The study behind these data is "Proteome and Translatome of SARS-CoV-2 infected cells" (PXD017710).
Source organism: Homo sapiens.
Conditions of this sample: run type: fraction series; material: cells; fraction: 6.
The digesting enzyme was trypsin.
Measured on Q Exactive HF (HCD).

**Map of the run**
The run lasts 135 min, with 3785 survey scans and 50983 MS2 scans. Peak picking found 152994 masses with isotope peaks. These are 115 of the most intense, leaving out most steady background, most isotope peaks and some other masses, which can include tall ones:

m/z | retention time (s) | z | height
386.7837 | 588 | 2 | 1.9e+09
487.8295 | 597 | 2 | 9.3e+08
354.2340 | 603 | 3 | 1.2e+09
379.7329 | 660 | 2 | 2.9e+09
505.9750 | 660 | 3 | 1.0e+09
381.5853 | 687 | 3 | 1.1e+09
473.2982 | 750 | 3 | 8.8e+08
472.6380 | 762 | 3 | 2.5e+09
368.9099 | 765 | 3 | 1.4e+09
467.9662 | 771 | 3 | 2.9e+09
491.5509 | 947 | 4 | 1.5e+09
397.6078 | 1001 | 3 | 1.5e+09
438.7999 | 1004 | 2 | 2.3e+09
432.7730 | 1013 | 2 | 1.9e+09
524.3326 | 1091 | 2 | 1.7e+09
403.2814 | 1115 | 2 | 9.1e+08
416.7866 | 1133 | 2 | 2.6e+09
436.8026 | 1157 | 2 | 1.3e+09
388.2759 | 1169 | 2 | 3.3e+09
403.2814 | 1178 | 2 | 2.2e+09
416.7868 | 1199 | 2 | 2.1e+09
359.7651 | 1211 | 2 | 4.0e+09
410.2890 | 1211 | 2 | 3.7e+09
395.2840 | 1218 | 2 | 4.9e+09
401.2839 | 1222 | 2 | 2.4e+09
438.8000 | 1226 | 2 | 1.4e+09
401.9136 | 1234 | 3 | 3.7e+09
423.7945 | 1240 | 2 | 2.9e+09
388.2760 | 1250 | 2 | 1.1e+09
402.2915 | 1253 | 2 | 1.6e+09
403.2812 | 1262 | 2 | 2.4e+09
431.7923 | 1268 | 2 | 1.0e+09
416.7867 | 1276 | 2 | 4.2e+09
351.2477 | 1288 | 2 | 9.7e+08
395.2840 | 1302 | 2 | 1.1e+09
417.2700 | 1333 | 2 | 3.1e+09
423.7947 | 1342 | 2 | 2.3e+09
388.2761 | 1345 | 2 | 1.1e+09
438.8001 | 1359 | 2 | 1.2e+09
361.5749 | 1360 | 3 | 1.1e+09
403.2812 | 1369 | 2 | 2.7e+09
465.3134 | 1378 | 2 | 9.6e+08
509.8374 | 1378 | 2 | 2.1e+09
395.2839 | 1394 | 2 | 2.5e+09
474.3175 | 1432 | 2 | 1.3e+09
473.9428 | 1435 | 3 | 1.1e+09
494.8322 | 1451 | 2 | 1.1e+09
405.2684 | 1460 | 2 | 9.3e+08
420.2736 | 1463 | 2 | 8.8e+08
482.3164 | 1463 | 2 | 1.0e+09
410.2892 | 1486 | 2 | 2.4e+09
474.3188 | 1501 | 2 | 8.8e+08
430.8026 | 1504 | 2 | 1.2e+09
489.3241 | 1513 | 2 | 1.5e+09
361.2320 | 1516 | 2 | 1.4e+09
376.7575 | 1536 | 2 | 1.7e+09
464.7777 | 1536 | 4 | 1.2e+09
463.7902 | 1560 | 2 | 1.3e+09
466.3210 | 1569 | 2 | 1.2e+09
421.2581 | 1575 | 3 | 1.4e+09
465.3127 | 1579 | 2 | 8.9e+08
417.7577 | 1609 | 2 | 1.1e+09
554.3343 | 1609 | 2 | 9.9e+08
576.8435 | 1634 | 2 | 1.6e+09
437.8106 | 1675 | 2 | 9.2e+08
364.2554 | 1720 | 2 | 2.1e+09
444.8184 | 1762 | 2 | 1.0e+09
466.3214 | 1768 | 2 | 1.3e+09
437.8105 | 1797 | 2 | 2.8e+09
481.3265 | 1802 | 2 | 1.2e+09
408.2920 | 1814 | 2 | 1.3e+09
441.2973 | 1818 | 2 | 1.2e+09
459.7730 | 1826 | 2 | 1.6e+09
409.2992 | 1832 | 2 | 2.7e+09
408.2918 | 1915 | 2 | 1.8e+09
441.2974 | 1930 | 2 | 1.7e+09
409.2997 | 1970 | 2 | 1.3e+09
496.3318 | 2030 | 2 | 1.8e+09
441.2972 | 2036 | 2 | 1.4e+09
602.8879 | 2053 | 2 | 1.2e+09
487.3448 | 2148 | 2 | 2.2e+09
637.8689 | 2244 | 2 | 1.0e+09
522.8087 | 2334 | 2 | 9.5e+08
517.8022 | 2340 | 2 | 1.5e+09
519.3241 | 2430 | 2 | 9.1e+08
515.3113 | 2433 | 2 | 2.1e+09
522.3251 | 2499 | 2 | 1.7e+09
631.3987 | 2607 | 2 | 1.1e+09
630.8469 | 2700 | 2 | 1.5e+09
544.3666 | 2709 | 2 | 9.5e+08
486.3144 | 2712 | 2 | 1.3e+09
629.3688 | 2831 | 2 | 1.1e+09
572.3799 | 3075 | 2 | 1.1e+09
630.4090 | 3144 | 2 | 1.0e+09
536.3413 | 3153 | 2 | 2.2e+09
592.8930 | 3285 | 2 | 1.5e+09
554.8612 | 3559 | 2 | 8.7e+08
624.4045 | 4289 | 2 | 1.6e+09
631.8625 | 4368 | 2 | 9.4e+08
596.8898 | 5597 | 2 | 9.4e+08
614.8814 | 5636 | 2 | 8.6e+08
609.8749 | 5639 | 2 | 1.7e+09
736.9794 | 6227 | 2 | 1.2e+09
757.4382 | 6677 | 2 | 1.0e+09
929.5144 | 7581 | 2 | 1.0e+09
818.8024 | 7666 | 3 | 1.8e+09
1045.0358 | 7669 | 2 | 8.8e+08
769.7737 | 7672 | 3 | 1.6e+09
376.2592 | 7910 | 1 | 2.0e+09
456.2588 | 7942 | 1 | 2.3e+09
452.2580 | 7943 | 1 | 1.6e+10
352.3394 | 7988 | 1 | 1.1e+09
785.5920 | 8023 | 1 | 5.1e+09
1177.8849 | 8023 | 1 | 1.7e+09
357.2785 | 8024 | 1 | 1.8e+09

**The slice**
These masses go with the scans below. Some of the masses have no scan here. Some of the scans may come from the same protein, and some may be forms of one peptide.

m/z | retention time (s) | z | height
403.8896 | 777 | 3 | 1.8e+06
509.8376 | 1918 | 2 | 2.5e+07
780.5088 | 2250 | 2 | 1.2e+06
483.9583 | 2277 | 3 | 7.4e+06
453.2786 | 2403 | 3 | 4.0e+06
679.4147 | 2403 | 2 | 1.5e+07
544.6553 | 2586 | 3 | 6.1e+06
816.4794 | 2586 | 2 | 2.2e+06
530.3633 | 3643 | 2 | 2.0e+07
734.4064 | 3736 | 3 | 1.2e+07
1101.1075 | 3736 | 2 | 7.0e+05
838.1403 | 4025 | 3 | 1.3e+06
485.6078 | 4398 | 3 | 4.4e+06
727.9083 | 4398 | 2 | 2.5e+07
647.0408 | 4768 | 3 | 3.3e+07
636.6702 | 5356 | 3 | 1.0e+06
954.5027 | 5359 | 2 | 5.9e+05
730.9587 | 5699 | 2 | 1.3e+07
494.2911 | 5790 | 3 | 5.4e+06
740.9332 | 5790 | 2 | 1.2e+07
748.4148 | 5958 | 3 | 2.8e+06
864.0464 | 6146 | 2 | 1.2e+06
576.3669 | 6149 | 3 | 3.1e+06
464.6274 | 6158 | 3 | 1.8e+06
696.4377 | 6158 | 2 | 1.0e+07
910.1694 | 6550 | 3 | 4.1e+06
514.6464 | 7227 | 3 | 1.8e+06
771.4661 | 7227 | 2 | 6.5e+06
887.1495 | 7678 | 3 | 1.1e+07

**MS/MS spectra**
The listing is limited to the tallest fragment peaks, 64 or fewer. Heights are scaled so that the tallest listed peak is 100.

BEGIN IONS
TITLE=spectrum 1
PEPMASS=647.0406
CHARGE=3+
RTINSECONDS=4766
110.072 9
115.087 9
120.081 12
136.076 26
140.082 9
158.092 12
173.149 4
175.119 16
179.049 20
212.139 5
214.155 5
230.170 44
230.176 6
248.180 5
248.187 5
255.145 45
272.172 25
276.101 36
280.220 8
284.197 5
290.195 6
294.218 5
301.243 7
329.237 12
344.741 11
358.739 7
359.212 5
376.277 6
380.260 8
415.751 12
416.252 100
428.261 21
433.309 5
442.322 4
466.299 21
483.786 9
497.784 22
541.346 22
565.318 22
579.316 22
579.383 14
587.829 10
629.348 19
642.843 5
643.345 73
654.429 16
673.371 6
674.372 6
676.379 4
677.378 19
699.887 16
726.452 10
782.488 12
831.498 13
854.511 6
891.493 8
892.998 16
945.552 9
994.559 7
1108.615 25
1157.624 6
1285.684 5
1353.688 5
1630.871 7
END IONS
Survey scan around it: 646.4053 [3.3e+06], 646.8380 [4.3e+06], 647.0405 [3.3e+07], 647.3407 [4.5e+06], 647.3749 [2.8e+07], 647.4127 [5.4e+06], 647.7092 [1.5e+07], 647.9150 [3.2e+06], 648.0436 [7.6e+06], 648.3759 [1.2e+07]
Top hit: [TMT6plex]-K[TMT6plex]EDYYQILGVPR (99%)
Protein: DnaJ homolog subfamily A member 3, mitochondrial (DNAJA3, Q96EY1)
Peak assignments:
b3^2	416.25
b6^2	643.35
y2-NH3	255.15
tag ion	230.17
imm Y	136.08
y2	272.17
y9	1108.62
b4^2	497.78
y5	541.35
b5^2	579.32
y4	428.26
y6	654.43
b7^2	699.89
y1	175.12
b3	831.50
y1-NH3	158.09
y7	782.49
y8	945.55
b4	994.56
b2^2	358.74
b5	1157.62
b1^2	294.22
b6	1285.68
internal-ILG	284.20

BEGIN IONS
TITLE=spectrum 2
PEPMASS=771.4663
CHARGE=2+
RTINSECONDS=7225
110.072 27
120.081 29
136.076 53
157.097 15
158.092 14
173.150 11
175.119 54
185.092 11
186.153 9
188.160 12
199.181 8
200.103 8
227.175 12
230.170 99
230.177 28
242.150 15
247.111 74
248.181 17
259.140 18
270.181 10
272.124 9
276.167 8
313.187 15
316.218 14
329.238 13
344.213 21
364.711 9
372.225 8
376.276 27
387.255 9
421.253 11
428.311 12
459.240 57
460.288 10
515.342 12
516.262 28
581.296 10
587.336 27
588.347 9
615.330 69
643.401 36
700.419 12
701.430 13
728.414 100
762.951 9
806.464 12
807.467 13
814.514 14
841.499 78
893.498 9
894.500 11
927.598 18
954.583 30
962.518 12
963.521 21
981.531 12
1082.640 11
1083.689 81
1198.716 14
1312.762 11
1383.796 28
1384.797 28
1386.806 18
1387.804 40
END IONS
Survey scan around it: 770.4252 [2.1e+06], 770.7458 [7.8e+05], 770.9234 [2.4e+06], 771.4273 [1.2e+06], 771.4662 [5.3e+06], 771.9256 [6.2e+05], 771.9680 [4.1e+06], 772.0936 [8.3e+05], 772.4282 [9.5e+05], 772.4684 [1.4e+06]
Top hit: [TMT6plex]-NDGVLLLQALTR (99%)
Protein: General vesicular transport factor p115 (USO1, O60763)
Peak assignments:
b5	728.41
tag ion	230.17
y10	1083.69
b6	841.50
b4	615.33
b2	459.24
y1	175.12
b7	954.58
b3	516.26
a4	587.34
b1	344.21
y8	927.60
y2-NH3	259.14
internal-GV	157.10
internal-LQA	313.19
internal-LQ	242.15
y1-NH3	158.09
y11	1198.72
a1	316.22
y7	814.51
y6	701.43
internal-LL	227.18
a5	700.42
b8	1082.64
y4	460.29
internal-GVL	270.18
y5	588.35
precursor-NH3^2	762.95
internal-DGV	272.12
y2	276.17
y3-NH3	372.23
internal-QA	200.10
internal-LL-CO	199.18

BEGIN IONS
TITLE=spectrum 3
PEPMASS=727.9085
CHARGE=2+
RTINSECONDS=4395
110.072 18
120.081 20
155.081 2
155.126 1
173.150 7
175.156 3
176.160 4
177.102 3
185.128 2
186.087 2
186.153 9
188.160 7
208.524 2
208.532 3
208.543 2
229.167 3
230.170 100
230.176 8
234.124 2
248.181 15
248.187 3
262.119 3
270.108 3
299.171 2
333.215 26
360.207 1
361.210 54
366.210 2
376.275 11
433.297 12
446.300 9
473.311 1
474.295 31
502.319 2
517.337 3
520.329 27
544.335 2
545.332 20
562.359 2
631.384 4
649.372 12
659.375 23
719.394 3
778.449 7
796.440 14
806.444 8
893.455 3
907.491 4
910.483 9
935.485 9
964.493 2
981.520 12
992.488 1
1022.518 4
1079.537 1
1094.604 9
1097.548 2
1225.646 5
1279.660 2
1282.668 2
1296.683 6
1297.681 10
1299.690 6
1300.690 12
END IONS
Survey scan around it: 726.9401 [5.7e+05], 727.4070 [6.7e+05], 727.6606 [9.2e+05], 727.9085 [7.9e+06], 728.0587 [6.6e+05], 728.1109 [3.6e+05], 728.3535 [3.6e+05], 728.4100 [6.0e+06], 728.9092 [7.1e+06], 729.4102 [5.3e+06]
Top hit: [TMT6plex]-MLANFESGK[TMT6plex] (99%)
Protein: Probable ATP-dependent RNA helicase DDX23 (DDX23, Q9BUQ8)
Peak assignments:
tag ion	230.17
b1	361.21
b2	474.30
y3	520.33
a1	333.22
b4	659.38
imm F	120.08
b3	545.33
y5	796.44
y2	433.30
y4	649.37
y7	981.52
y1	376.28
b6	935.49
y6	910.48
y8	1094.60
a2	446.30
b5	806.44
a5	778.45
a4	631.38
b7	1022.52
a6	907.49
y6-NH3	893.46
a3	517.34
internal-NF	262.12
precursor-NH3^2	719.39
internal-AN	186.09
internal-LAN	299.17
internal-NF-CO	234.12
y3-H2O	502.32
internal-LA	185.13
y7-NH3	964.49
b8	1079.54

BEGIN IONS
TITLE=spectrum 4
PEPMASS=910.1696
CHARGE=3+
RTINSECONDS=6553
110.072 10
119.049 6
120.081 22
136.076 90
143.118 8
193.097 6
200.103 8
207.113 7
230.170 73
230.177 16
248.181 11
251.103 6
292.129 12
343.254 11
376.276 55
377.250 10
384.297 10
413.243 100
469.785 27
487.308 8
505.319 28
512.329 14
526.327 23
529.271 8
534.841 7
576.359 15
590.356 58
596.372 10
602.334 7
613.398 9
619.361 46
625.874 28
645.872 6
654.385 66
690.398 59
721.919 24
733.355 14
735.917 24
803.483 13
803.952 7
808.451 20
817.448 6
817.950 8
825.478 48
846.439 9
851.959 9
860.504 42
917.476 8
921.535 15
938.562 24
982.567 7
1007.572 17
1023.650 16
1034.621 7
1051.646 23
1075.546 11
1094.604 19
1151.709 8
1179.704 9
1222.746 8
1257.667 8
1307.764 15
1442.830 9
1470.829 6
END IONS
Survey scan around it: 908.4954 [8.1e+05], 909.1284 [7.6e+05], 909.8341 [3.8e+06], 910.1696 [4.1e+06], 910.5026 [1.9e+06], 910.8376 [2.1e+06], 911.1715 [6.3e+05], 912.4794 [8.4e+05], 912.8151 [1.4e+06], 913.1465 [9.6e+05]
Top hit: [TMT6plex]-LRNPDLIQAGYYSFGLANEK[TMT6plex] at M+1 (99%)
Protein: NACHT, LRR and PYD domains-containing protein 2 (NLRP2, Q9NX02)
Peak assignments:
b5^2	413.24
imm Y	136.08
tag ion	230.17
b10^2	654.39
y4	690.40
b8^2	590.36
y1	376.28
b5	825.48
y3	619.36
y6	860.50
y2	505.32
b9^2	625.87
b6^2	469.79
b6	938.56
b11^2	735.92
b7^2	526.33
b7	1051.65
imm F	120.08
b5-NH3	808.45
y8	1094.60
y7	1007.57
a7	1023.65
b10	1307.76
b6-NH3	921.54
y5	803.48
internal-AGY	292.13
b1	343.25
b3-NH3	596.37
b8	1179.70
a11	1442.83
b13-H2O^2	851.96
b3	613.40
y9	1257.67
internal-QA	200.10
a8	1151.71
b12^2 isotope	817.95
y2-H2O	487.31
b7-NH3	1034.62
y3-NH3	602.33
b12^2	817.45
internal-YS	251.10
b10-NH3^2	645.87
b11	1470.83

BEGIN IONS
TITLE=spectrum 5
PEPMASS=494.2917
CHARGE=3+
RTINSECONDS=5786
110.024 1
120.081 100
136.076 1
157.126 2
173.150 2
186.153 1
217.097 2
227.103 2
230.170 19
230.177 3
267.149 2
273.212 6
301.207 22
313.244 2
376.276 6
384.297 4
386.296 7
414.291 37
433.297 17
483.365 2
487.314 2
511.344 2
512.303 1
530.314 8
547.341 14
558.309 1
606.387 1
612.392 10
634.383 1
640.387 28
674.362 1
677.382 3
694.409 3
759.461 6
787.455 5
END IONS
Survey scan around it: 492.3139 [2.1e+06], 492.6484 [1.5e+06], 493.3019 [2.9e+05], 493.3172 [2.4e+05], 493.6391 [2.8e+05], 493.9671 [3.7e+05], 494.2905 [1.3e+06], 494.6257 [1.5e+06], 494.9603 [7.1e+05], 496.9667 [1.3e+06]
Top hit: [TMT6plex]-ALPEFFNGK[TMT6plex] (99%)
Protein: SWI/SNF complex subunit SMARCC1 (SMARCC1, Q92922) (or a close relative)
Peak assignments:
imm F	120.08
b2	414.29
b4	640.39
b1	301.21
tag ion	230.17
y2	433.30
y3	547.34
a4	612.39
y3-NH3	530.31
a2	386.30
y1	376.28
a5	759.46
a1	273.21
b5	787.46
y4-NH3	677.38
y4	694.41
internal-PE	227.10
b3	511.34

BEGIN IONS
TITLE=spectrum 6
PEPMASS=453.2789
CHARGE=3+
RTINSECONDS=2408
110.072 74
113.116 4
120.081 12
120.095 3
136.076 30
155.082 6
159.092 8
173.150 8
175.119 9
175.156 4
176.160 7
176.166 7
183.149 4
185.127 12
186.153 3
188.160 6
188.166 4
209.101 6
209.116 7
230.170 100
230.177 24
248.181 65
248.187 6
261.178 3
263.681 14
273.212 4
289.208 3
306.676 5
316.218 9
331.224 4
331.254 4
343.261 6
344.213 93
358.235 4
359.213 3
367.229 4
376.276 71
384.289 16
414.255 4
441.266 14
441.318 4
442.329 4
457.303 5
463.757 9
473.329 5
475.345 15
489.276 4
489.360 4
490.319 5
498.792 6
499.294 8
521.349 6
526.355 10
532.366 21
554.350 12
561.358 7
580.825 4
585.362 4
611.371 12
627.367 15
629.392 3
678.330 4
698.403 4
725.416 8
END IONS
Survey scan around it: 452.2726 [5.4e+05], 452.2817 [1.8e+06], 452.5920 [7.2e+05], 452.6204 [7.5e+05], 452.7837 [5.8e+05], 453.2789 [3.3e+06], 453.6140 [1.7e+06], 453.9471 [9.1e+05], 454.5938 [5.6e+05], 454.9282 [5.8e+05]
Top hit: [TMT6plex]-NPIGNTGVK[TMT6plex] (99%)
Protein: NACHT, LRR and PYD domains-containing protein 2 (NLRP2, Q9NX02)
Peak assignments:
tag ion	230.17
b1	344.21
y1	376.28
y3	532.37
y2	475.35
b2	441.27
b4	611.37
b3	554.35
a3	526.36
a1	316.22
b5	725.42
y8-NH3^2	499.29

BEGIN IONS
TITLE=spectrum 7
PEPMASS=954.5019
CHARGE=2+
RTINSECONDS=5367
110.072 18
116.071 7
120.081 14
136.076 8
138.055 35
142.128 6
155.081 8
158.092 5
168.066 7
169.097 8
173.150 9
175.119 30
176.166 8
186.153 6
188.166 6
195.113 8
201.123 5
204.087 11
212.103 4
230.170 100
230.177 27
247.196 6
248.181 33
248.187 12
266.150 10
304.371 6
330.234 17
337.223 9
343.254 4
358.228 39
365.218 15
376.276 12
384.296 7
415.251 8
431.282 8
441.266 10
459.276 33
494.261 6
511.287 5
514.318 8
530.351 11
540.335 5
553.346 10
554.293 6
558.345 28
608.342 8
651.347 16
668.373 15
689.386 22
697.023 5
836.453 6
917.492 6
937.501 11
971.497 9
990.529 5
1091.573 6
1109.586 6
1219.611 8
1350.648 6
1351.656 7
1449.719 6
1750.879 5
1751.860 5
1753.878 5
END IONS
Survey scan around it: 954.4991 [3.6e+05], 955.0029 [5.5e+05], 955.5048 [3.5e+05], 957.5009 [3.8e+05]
Top hit: [TMT6plex]-QTVMFTATMPPAVER (99%)
Protein: Probable ATP-dependent RNA helicase DDX23 (DDX23, Q9BUQ8)
Peak assignments:
tag ion	230.17
b1	358.23
b2	459.28
y1	175.12
b3	558.35
b4	689.39
a1	330.23
y6-NH3	651.35
y6	668.37
internal-PPAV	365.22
imm F	120.08
a3	530.35
b6	937.50
internal-PPA	266.15
b2-H2O	441.27
y9	971.50
a2	431.28
internal-PA	169.10
internal-PP	195.11
y11	1219.61
y12 isotope	1351.66
b5	836.45
internal-PPAVE	494.26
b8	1109.59
y13	1449.72
b8-H2O	1091.57
y12	1350.65
y5-NH3	554.29
b7-H2O	990.53
b3-H2O	540.34
y1-NH3	158.09
internal-TV	201.12

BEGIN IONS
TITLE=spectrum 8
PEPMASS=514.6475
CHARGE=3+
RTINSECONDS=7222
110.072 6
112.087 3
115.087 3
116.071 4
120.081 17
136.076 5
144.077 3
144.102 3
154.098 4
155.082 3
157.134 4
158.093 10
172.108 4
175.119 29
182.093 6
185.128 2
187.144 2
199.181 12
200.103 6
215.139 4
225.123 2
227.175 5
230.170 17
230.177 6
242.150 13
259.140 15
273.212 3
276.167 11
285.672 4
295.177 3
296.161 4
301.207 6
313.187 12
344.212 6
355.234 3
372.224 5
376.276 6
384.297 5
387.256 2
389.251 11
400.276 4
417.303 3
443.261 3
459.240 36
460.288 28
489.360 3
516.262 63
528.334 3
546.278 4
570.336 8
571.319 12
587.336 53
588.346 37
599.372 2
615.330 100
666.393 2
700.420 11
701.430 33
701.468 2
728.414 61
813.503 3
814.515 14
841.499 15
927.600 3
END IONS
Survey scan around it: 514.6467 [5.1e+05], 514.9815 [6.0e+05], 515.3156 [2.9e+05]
Same neutral mass as scan 2, at another charge and at about the same time. Shared peaks include that scan's b6, y1, y2, y4, y5, y6, y7 and y8.
Top hit: [TMT6plex]-NDGVLLLQALTR (99%)
Protein: General vesicular transport factor p115 (USO1, O60763)
Peak assignments:
b4	615.33
b3	516.26
b5	728.41
a4	587.34
y5	588.35
b2	459.24
y6	701.43
y1	175.12
y4	460.29
tag ion	230.17
b6	841.50
y2-NH3	259.14
y7	814.52
internal-LQ	242.15
internal-LQA	313.19
internal-LL-CO	199.18
y5-NH3	571.32
a5	700.42
y3	389.25
y2	276.17
y1-NH3	158.09
y5-H2O	570.34
internal-QA	200.10
b1	344.21
internal-LL	227.18
y3-NH3	372.22
y5-H2O^2	285.67
internal-AL-CO	157.13
internal-QA-CO	172.11
internal-LT	215.14
y8	927.60
y4-NH3	443.26
a6	813.50
internal-LLQ	355.23
imm R-NH3	112.09
internal-LT-CO	187.14
internal-AL	185.13

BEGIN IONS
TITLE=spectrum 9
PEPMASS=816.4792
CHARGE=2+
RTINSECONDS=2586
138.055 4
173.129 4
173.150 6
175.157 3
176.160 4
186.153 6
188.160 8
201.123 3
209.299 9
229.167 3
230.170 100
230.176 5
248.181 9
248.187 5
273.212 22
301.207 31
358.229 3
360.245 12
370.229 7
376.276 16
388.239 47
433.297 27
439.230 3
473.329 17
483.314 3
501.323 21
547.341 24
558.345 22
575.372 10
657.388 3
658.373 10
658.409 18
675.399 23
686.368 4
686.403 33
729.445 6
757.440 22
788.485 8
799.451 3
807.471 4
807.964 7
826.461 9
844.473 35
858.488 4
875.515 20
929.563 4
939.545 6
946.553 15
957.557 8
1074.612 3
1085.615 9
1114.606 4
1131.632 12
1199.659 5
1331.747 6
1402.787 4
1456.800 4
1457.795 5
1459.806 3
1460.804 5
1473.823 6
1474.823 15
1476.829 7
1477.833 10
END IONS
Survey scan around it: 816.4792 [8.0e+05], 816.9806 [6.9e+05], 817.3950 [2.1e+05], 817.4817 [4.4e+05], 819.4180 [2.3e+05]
Top hit: [TMT6plex]-ASLGQASIQNGK[TMT6plex] (99%)
Protein: Serine/threonine-protein kinase MARK2 (MARK2, Q7KZI7)
Peak assignments:
tag ion	230.17
b2	388.24
b7	844.47
b5	686.40
b1	301.21
y2	433.30
y3	547.34
y4	675.40
b6	757.44
a1	273.21
b4	558.35
b3	501.32
y6	875.52
a5	658.41
a3	473.33
y1	376.28
y7	946.55
y9	1131.63
a2	360.25
y4-NH3	658.37
b7-H2O	826.46
b9	1085.62
b8	957.56
y5	788.49
precursor-NH3^2	807.96
b2-H2O	370.23
a6	729.45
b8-H2O	939.55
y11	1331.75
b10	1199.66
internal-SL-CO	173.13
precursor-H2O^2	807.47
y9-NH3	1114.61
a8	929.56
y6-NH3	858.49
b3-H2O	483.31
internal-SL	201.12
y8	1074.61
y4-H2O	657.39

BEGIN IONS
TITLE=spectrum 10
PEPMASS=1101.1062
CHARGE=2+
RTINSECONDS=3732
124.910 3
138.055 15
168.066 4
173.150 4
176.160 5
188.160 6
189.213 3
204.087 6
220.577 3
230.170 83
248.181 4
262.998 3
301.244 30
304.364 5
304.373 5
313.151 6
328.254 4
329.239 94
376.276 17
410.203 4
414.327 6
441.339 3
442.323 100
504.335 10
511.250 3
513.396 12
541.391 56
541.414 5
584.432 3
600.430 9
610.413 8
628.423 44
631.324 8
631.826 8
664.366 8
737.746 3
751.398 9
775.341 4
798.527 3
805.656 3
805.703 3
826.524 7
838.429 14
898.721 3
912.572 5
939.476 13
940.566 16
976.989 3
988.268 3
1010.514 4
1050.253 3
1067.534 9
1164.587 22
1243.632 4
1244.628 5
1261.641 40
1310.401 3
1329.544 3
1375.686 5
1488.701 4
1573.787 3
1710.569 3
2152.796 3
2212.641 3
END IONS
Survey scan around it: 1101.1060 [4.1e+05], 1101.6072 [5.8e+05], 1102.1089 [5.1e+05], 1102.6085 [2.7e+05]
Top hit: [TMT6plex]-VLVSPTNPPGATSSC[Carbamidomethyl]QK[TMT6plex] (99%)
Protein: General vesicular transport factor p115 (USO1, O60763)
Peak assignments:
b2	442.32
b1	329.24
tag ion	230.17
b3	541.39
b4	628.42
y10	1261.64
a1	301.24
y9	1164.59
y1	376.28
b7	940.57
y5	838.43
y6	939.48
a3	513.40
y2	504.34
y8	1067.53
y4	751.40
a4	600.43
b4-H2O	610.41
y10^2 isotope	631.83
y3	664.37
y10^2	631.32
b6	826.52
a2	414.33
internal-PTN	313.15
y10-H2O isotope	1244.63
a7	912.57
y11	1375.69
y7	1010.51
y10-H2O	1243.63
internal-PTNP	410.20
y13	1573.79
internal-PPGATS	511.25
a6	798.53

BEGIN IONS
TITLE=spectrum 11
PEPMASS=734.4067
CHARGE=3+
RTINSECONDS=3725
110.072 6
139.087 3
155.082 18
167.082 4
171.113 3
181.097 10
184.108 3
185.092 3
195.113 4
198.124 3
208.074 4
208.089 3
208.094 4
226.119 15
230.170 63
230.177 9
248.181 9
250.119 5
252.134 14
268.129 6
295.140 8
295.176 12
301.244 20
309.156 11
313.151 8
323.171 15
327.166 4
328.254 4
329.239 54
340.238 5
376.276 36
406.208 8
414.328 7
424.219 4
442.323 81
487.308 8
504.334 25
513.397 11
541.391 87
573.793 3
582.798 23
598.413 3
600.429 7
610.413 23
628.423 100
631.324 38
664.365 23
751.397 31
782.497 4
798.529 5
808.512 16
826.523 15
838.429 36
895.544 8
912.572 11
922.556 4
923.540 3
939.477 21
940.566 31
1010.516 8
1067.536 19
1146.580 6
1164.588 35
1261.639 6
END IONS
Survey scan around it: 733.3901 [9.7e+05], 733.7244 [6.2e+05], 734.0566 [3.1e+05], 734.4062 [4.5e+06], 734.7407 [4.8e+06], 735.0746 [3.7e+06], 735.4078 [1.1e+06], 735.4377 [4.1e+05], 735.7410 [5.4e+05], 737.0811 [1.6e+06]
Same neutral mass as scan 10, in a different charge state and at about the same time. Shared peaks include scan 10's y4, y5, y6, y7, y8, y9, y10 and y10^2.
Top hit: [TMT6plex]-VLVSPTNPPGATSSC[Carbamidomethyl]QK[TMT6plex] (99%)
Protein: General vesicular transport factor p115 (USO1, O60763)
Peak assignments:
b4	628.42
b3	541.39
b2	442.32
tag ion	230.17
b1	329.24
y10^2	631.32
y1	376.28
y5	838.43
y9	1164.59
b7	940.57
y4	751.40
y2	504.33
y9^2	582.80
b4-H2O	610.41
y3	664.37
y6	939.48
a1	301.24
y8	1067.54
internal-PG	155.08
b6-H2O	808.51
internal-PGA	226.12
b6	826.52
internal-PPGA	323.17
internal-PPG	252.13
a7	912.57
internal-NPP	309.16
a3	513.40
internal-PTN	313.15
internal-PTN-H2O	295.14
y7	1010.52
y2-NH3	487.31
a4	600.43
a2	414.33
y10	1261.64
y9-H2O	1146.58
a6	798.53
b7-H2O	922.56
internal-PGAT	327.17
internal-SP-H2O	167.08
internal-PP	195.11
internal-PPGAT	424.22
internal-SP	185.09
y9-H2O^2	573.79
b7-NH3	923.54

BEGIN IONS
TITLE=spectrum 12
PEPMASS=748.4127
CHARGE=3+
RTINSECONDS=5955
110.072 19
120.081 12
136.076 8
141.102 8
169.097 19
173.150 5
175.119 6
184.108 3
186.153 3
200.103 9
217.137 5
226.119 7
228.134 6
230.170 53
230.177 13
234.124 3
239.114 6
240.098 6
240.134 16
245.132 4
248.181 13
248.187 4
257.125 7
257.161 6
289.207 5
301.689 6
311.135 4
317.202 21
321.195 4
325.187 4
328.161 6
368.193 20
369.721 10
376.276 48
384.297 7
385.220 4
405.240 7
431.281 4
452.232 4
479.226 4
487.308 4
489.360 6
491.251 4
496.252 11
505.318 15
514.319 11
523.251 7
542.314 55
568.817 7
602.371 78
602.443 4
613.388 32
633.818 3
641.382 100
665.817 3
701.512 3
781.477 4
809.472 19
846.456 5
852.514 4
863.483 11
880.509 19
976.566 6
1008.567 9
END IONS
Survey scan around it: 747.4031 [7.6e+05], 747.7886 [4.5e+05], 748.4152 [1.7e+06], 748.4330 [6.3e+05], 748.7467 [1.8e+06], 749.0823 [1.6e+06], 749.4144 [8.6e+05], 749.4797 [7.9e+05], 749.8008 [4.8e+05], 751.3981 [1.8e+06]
Top hit: [TMT6plex]-SPQVPAAQQMLNFPEK[TMT6plex] (99%)
Protein: SWI/SNF complex subunit SMARCC1 (SMARCC1, Q92922)
Peak assignments:
b4	641.38
y3	602.37
b3	542.31
tag ion	230.17
y1	376.28
a4	613.39
b1	317.20
internal-PAAQ	368.19
internal-PA	169.10
b7	880.51
b6	809.47
internal-PAA	240.13
y2	505.32
imm F	120.08
internal-PAAQQ	496.25
a3	514.32
y5	863.48
internal-AQ	200.10
b8	1008.57
internal-PA-CO	141.10
internal-QQ	257.13
internal-PQ	226.12
y3^2	301.69
internal-QV	228.13
internal-AQQ	328.16
y6	976.57
internal-ML-CO	217.14
y5-NH3	846.46
a1	289.21
a6	781.48
internal-PQV	325.19
y2-H2O	487.31
internal-ML	245.13
a7	852.51

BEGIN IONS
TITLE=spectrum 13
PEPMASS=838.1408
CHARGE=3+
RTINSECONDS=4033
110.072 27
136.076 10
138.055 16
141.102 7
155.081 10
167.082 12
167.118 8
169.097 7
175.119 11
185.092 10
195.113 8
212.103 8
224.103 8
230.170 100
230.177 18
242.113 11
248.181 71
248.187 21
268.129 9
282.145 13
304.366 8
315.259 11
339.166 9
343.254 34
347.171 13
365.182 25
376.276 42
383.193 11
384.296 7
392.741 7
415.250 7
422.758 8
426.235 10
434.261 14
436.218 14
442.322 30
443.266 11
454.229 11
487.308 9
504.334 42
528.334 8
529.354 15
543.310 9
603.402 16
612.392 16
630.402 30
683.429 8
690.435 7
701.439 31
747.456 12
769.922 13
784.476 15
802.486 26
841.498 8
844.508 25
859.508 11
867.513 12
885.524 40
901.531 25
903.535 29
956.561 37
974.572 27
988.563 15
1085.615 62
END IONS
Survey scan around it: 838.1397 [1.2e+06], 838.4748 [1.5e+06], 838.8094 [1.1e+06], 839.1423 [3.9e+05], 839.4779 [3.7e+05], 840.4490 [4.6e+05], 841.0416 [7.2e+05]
Top hit: [TMT6plex]-LVSTATTAPPSTAPSGPGSVQK[TMT6plex] (99%)
Protein: Transcription initiation factor TFIID subunit 6 (TAF6, P49848)
Peak assignments:
tag ion	230.17
y9	1085.62
y2	504.33
y1	376.28
b7-H2O	885.52
b8-H2O	956.56
b1	343.25
b5	701.44
b4	630.40
b2	442.32
b7	903.54
b8	974.57
b6	802.49
y7	901.53
y6	844.51
y3	603.40
b4-H2O	612.39
y8	988.56
b6-H2O	784.48
b3	529.35
y14^2	769.92
internal-PPS	282.15
internal-PS-H2O	167.08
y5	747.46
internal-PSG	242.11
internal-PPST	383.19
a1	315.26
internal-PPSTA	454.23
internal-PS	185.09
internal-GP	155.08
y9^2	543.31
y2-NH3	487.31
internal-PSGP	339.17
y6^2	422.76
b5-H2O	683.43
internal-PP	195.11
internal-PSG-H2O	224.10
internal-PP-CO	167.12
internal-GPG	212.10
y4	690.44
internal-AP-CO	141.10
internal-AP	169.10

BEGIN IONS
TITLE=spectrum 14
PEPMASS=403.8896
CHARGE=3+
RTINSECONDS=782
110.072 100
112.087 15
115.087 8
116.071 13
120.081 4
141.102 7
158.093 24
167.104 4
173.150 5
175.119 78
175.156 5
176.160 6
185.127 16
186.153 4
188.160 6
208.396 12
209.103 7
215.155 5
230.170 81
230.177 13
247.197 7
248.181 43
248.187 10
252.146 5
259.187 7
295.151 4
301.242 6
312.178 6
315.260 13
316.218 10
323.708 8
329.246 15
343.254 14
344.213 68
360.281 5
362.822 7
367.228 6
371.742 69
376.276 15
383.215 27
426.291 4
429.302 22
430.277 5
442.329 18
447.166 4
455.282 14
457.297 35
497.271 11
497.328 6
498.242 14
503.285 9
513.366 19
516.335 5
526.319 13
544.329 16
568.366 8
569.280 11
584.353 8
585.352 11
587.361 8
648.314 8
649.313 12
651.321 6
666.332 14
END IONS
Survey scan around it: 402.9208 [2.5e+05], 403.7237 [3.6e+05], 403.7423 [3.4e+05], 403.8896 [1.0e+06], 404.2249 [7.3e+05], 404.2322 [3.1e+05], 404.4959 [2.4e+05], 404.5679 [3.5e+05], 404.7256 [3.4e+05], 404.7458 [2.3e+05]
Top hit: [TMT6plex]-NISPADAHR (99%)
Protein: NACHT, LRR and PYD domains-containing protein 2 (NLRP2, Q9NX02)
Peak assignments:
imm H	110.07
tag ion	230.17
y1	175.12
b1	344.21
b2	457.30
y3	383.22
y1-NH3	158.09
a2	429.30
b3	544.33
imm R-NH3	112.09
y4	498.24
y6	666.33
b3-H2O	526.32
y5	569.28
a1	316.22
internal-AH	209.10
y2	312.18
a3	516.34
y2-NH3	295.15

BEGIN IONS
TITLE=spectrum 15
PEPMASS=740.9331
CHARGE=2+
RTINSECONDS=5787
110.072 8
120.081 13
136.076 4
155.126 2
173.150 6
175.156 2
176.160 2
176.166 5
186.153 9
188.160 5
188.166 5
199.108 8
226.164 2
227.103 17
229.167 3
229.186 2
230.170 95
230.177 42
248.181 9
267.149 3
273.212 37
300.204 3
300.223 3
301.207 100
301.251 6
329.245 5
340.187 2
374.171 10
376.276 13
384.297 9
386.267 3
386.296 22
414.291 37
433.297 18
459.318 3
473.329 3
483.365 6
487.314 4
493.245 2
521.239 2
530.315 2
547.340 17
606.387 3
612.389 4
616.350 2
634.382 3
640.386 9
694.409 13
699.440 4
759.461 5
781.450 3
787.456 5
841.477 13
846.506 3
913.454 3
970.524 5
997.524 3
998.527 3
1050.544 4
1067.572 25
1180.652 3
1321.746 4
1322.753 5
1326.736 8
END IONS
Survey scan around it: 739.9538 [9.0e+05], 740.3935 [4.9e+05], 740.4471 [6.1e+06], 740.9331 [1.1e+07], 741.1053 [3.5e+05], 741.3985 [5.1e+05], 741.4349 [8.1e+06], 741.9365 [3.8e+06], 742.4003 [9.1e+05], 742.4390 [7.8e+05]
The same neutral mass as scan 5, at another charge and at about the same time. The peaks in common include scan 5's b1, b2, b4, b5, y1, y2, y3 and y4.
Top hit: [TMT6plex]-ALPEFFNGK[TMT6plex] (99%)
Protein: SWI/SNF complex subunit SMARCC1 (SMARCC1, Q92922) (or a close relative)
Peak assignments:
b1	301.21
tag ion	230.17
a1	273.21
b2	414.29
y7	1067.57
a2	386.30
y2	433.30
y3	547.34
internal-PE	227.10
y4	694.41
imm F	120.08
y5	841.48
y1	376.28
internal-PEF	374.17
b4	640.39
internal-PE-CO	199.11
y6	970.52
a5	759.46
b5	787.46
y7-NH3	1050.54
a4	612.39
y8	1180.65
internal-LPE	340.19
internal-PEFF	521.24
y3-NH3	530.32

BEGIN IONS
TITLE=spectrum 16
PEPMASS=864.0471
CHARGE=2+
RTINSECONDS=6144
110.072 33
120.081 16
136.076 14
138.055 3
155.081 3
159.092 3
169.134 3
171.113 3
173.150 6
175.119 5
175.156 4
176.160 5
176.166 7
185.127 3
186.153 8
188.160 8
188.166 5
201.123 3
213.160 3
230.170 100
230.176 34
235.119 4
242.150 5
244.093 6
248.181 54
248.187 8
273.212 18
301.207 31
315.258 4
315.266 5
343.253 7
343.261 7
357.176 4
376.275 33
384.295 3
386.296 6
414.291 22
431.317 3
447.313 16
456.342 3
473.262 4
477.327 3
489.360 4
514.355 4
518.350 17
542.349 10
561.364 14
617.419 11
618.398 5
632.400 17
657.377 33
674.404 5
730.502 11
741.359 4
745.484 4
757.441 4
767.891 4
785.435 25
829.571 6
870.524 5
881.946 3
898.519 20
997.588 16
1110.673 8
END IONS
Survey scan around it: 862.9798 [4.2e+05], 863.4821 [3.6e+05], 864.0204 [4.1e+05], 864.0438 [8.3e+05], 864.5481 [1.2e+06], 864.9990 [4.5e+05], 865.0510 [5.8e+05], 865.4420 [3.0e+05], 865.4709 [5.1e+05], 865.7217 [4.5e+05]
Top hit: [TMT6plex]-ALQDQLVLVAAK[TMT6plex] (99%)
Protein: Angiotensinogen (AGT, P01019)
Peak assignments:
tag ion	230.17
b4	657.38
y1	376.28
b1	301.21
b5	785.44
b2	414.29
b6	898.52
a1	273.21
y3	518.35
b7	997.59
y2	447.31
y5	730.50
y4	617.42
b3	542.35
b8	1110.67
y6	829.57
a2	386.30
internal-VAA	242.15
a6	870.52
a5	757.44
internal-LQD	357.18
a3	514.36

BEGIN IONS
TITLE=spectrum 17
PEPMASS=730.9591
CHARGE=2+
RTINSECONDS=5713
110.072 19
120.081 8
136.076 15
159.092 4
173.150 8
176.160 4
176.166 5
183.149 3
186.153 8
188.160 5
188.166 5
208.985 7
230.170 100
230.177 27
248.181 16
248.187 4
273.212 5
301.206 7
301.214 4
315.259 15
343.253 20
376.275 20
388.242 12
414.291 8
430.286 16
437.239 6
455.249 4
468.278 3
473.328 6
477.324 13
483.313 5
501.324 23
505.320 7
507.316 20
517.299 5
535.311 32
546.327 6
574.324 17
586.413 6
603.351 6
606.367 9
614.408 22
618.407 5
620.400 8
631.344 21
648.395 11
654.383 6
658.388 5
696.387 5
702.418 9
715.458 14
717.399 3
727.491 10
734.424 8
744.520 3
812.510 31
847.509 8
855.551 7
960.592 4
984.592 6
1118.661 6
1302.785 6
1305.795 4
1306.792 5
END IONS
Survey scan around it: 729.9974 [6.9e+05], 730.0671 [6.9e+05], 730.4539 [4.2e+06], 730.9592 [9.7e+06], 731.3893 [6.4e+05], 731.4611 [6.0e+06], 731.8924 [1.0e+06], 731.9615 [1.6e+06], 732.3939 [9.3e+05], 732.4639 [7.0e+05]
Top hit: [TMT6plex]-LSALLQETK[TMT6plex] (99%)
Protein: General vesicular transport factor p115 (USO1, O60763)
Peak assignments:
tag ion	230.17
b3	501.32
b4	614.41
y1	376.28
b1	343.25
y7-H2O^2	507.32
b2	430.29
a1	315.26
y2	477.32
b5	727.49
y3	606.37
y4	734.42
y5	847.51
b6	855.55
a3	473.33
a4	586.41
y8	1118.66
b7	984.59
b3-H2O	483.31
y6	960.59
y4-NH3	717.40

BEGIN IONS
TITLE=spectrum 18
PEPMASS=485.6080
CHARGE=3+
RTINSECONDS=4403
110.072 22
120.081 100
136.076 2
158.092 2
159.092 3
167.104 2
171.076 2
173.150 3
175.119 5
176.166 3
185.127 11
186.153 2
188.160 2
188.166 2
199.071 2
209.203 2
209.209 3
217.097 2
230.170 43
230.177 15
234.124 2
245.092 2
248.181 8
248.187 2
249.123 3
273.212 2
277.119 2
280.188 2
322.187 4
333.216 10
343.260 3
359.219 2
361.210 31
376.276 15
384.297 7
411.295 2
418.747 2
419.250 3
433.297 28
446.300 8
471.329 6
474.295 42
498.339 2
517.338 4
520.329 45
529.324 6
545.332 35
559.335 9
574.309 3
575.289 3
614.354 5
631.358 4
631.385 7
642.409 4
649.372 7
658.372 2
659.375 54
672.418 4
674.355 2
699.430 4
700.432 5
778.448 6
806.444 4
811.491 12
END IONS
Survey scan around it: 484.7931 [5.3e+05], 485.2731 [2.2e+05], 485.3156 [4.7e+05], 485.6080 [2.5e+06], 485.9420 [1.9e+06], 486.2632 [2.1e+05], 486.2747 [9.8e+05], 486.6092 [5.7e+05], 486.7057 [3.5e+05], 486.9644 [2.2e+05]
The same neutral mass as scan 3, in a different charge state and at about the same time. Shared peaks include that scan's b2, b3, b4, b5, y1, y2, y3 and y4.
Top hit: [TMT6plex]-MLANFESGK[TMT6plex] (99%)
Protein: Probable ATP-dependent RNA helicase DDX23 (DDX23, Q9BUQ8)
Peak assignments:
imm F	120.08
b4	659.38
y3	520.33
tag ion	230.17
b2	474.30
b3	545.33
b1	361.21
y2	433.30
y1	376.28
internal-LA	185.13
a1	333.22
a2	446.30
y4	649.37
a5	778.45
b5	806.44
a3	517.34
y4-H2O	631.36
internal-FE-CO	249.12
internal-FE	277.12

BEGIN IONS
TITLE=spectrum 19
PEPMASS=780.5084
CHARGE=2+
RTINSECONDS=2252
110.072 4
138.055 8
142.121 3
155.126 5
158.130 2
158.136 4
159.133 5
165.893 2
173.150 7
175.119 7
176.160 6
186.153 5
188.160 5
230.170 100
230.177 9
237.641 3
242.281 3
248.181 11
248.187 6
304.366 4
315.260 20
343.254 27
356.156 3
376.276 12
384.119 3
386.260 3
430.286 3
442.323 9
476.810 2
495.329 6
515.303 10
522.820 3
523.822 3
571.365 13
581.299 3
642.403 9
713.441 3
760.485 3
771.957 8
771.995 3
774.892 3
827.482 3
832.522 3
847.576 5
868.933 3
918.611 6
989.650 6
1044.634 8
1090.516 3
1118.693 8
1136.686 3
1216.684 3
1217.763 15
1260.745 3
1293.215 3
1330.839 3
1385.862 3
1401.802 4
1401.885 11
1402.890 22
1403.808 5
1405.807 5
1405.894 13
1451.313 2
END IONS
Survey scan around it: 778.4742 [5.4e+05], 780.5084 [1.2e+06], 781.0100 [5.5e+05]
Top hit: [TMT6plex]-IVEAANK[TMT6plex]K[TMT6plex] (99%)
Protein: NADH dehydrogenase [ubiquinone] 1 alpha subcomplex assembly factor 2 (NDUFAF2, Q8N183)
Peak assignments:
tag ion	230.17
b1	343.25
a1	315.26
y7	1217.76
b3	571.37
y1	376.28
b4	642.40
b2	442.32
y6	1118.69
y4	918.61
y5	989.65
y5^2	495.33
y3	847.58
b5	713.44
b6	827.48
precursor-NH3^2	772.00

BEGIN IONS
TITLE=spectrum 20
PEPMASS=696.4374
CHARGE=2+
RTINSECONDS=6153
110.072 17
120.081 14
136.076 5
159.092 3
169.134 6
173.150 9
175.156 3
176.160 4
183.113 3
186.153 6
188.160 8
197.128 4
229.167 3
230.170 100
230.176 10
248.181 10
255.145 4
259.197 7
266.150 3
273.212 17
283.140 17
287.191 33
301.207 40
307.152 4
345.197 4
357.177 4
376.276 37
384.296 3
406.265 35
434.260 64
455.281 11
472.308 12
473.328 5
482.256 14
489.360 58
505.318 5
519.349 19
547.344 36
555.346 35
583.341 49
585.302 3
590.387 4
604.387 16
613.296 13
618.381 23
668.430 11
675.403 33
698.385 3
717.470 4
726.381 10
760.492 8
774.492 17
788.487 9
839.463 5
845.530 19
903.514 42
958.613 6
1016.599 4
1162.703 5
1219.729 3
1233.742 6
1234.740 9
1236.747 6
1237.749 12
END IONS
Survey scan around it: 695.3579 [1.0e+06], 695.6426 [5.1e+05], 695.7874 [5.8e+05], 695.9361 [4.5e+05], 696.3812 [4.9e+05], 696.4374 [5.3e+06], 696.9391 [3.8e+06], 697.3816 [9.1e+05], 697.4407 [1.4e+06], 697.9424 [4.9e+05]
Top hit: [TMT6plex]-GFIAGIDLK[TMT6plex] (99%)
Protein: Probable ATP-dependent RNA helicase DDX23 (DDX23, Q9BUQ8)
Peak assignments:
tag ion	230.17
b2	434.26
y2	489.36
b7	903.51
y1	376.28
b3	547.34
a2	406.27
b1	287.19
b5	675.40
b4	618.38
a3	519.35
y6	845.53
y5	774.49
y3	604.39
imm F	120.08
b6	788.49
a6	760.49
a1	259.20
y7	958.61
y4	717.47
b8	1016.60
a4	590.39
internal-AGID	357.18

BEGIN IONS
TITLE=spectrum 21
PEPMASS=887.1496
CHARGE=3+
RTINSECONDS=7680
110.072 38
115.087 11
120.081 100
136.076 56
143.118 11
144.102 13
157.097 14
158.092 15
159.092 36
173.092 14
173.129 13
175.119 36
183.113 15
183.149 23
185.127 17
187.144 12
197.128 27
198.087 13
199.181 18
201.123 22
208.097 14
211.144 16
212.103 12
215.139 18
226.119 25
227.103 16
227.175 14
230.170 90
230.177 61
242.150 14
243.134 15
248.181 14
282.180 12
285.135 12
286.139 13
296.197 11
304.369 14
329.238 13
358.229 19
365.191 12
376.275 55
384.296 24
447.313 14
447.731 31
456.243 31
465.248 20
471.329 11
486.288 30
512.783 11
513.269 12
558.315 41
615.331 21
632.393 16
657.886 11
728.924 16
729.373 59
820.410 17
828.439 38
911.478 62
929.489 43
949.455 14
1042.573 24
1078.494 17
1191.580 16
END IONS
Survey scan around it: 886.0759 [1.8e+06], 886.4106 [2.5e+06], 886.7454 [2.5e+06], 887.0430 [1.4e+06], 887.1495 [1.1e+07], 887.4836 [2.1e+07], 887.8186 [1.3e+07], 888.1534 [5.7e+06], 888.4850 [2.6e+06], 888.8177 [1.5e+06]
Top hit: [TMT6plex]-QQENVTLLLSLLEEFDFHVR (99%)
Protein: General vesicular transport factor p115 (USO1, O60763)
Peak assignments:
imm F	120.08
tag ion	230.17
b6-H2O	911.48
b4	729.37
b6	929.49
y4	558.32
b5	828.44
imm H	110.07
y1	175.12
b2	486.29
b7	1042.57
b3	615.33
b1	358.23
y6	820.41
y8	1078.49
y9	1191.58
y1-NH3	158.09
y7	949.46

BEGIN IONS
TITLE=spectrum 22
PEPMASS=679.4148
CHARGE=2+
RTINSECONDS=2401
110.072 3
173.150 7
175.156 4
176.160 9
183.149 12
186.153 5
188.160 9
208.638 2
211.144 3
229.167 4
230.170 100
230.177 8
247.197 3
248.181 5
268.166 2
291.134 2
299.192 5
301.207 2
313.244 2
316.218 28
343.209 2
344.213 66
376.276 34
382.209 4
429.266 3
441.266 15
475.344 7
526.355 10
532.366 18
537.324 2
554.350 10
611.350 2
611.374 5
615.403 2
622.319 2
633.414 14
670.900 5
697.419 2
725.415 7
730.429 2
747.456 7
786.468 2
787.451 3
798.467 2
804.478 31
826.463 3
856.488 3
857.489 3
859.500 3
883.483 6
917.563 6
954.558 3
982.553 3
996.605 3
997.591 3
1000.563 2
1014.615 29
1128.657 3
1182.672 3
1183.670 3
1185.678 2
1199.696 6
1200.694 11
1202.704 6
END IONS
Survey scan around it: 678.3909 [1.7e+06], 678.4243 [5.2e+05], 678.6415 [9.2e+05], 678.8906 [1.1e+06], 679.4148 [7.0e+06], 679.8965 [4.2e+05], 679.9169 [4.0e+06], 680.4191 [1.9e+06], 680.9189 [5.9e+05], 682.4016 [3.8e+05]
The same neutral mass as scan 6, at another charge and at about the same time. The peaks in common include that scan's b1, b2, b3, b4, b5, y1, y2 and y3.
Top hit: [TMT6plex]-NPIGNTGVK[TMT6plex] (99%)
Protein: NACHT, LRR and PYD domains-containing protein 2 (NLRP2, Q9NX02)
Peak assignments:
tag ion	230.17
b1	344.21
y1	376.28
y6	804.48
y8	1014.62
a1	316.22
y3	532.37
b2	441.27
y4	633.41
internal-PI-CO	183.15
b3	554.35
a3	526.36
y2	475.34
y5	747.46
b5	725.42
y7	917.56
b7	883.48
precursor-NH3^2	670.90
b4	611.37
internal-PIGN	382.21
internal-PI	211.14
y8-NH3	997.59
b6	826.46
y8-H2O	996.61
a8	954.56
y6-NH3	787.45
b8	982.55
y5-NH3	730.43
internal-PIG	268.17
a5	697.42
a6	798.47
y6-H2O	786.47
b3-NH3	537.32
y4-H2O	615.40

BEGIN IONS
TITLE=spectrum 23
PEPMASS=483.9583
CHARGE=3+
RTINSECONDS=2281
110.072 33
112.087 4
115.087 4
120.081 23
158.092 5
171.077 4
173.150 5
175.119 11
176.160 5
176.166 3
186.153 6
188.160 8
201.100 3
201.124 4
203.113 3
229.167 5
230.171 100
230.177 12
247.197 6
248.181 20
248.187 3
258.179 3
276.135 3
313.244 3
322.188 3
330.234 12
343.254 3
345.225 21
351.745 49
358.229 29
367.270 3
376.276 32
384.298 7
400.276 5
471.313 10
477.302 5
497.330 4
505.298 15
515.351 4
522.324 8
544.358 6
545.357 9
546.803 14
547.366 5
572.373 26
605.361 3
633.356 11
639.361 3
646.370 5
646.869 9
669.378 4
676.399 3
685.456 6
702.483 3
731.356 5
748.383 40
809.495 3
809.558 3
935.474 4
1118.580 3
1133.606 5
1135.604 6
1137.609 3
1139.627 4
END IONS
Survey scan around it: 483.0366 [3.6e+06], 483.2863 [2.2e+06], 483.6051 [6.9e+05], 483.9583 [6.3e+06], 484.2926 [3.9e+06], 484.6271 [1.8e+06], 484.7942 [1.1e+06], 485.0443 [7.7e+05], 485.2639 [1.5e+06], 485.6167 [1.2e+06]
Top hit: [TMT6plex]-QFQDLGRK[TMT6plex] (99%)
Protein: Probable ATP-dependent RNA helicase DDX23 (DDX23, Q9BUQ8)
Peak assignments:
tag ion	230.17
y4^2	351.75
b4	748.38
y1	376.28
b1	358.23
y3-NH3	572.37
imm F	120.08
b2	505.30
a1	330.23
b3	633.36
y4-NH3	685.46
b4-NH3	731.36
a2	477.30
y2-NH3	515.35
imm R-NH3	112.09
y4	702.48
y2-NH3^2	258.18
a3	605.36

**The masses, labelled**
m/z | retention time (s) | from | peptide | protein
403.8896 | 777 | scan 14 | [TMT6plex]-NISPADAHR | NLRP2
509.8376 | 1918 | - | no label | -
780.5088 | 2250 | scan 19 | [TMT6plex]-IVEAANK[TMT6plex]K[TMT6plex] | NDUFAF2
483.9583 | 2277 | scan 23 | [TMT6plex]-QFQDLGRK[TMT6plex] | DDX23
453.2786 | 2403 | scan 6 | [TMT6plex]-NPIGNTGVK[TMT6plex] | NLRP2
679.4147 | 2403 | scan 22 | [TMT6plex]-NPIGNTGVK[TMT6plex] | NLRP2
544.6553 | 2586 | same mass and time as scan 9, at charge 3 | [TMT6plex]-ASLGQASIQNGK[TMT6plex] | MARK2
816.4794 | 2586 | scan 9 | [TMT6plex]-ASLGQASIQNGK[TMT6plex] | MARK2
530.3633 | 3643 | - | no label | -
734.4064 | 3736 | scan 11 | [TMT6plex]-VLVSPTNPPGATSSC[Carbamidomethyl]QK[TMT6plex] | USO1
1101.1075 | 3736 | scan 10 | [TMT6plex]-VLVSPTNPPGATSSC[Carbamidomethyl]QK[TMT6plex] | USO1
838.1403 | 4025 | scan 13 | [TMT6plex]-LVSTATTAPPSTAPSGPGSVQK[TMT6plex] | TAF6
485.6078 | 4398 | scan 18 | [TMT6plex]-MLANFESGK[TMT6plex] | DDX23
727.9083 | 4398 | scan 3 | [TMT6plex]-MLANFESGK[TMT6plex] | DDX23
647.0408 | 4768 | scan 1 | [TMT6plex]-K[TMT6plex]EDYYQILGVPR | DNAJA3
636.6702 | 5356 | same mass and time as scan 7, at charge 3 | [TMT6plex]-QTVMFTATMPPAVER | DDX23
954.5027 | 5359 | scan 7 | [TMT6plex]-QTVMFTATMPPAVER | DDX23
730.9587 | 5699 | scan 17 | [TMT6plex]-LSALLQETK[TMT6plex] | USO1
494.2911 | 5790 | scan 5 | [TMT6plex]-ALPEFFNGK[TMT6plex] | SMARCC1 (or a close relative)
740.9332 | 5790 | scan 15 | [TMT6plex]-ALPEFFNGK[TMT6plex] | SMARCC1 (or a close relative)
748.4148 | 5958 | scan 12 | [TMT6plex]-SPQVPAAQQMLNFPEK[TMT6plex] | SMARCC1
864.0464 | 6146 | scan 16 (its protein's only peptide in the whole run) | [TMT6plex]-ALQDQLVLVAAK[TMT6plex] | AGT (rests on one peptide)
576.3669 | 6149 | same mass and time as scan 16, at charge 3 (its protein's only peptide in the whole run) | [TMT6plex]-ALQDQLVLVAAK[TMT6plex] | AGT (rests on one peptide)
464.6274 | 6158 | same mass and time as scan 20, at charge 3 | [TMT6plex]-GFIAGIDLK[TMT6plex] | DDX23
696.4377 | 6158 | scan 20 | [TMT6plex]-GFIAGIDLK[TMT6plex] | DDX23
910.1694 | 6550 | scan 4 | [TMT6plex]-LRNPDLIQAGYYSFGLANEK[TMT6plex] at M+1 | NLRP2
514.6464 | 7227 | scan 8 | [TMT6plex]-NDGVLLLQALTR | USO1
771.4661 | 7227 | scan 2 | [TMT6plex]-NDGVLLLQALTR | USO1
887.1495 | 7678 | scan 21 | [TMT6plex]-QQENVTLLLSLLEEFDFHVR | USO1

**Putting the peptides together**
- Scans 2, 8, 10, 11, 17 and 21: 4 peptides of General vesicular transport factor p115 (USO1, O60763). These scans cover residues 120-139, 184-195, 289-305 and 850-858 of its 962 residues.
- Scans 3, 7, 18, 20 and 23: 4 peptides of Probable ATP-dependent RNA helicase DDX23 (DDX23, Q9BUQ8). These scans cover residues 197-204, 302-310, 588-596 and 601-615 of its 820 residues.
- Scans 4, 6, 14 and 22: 3 peptides of NACHT, LRR and PYD domains-containing protein 2 (NLRP2, Q9NX02). These scans cover residues 545-564, 737-745 and 878-886 of its 1062 residues.
- Scans 5, 12 and 15: 2 peptides of SWI/SNF complex subunit SMARCC1 (SMARCC1, Q92922). These scans cover residues 470-478 and 573-588 of its 1105 residues. 1 of the peptides could also come from a close relative.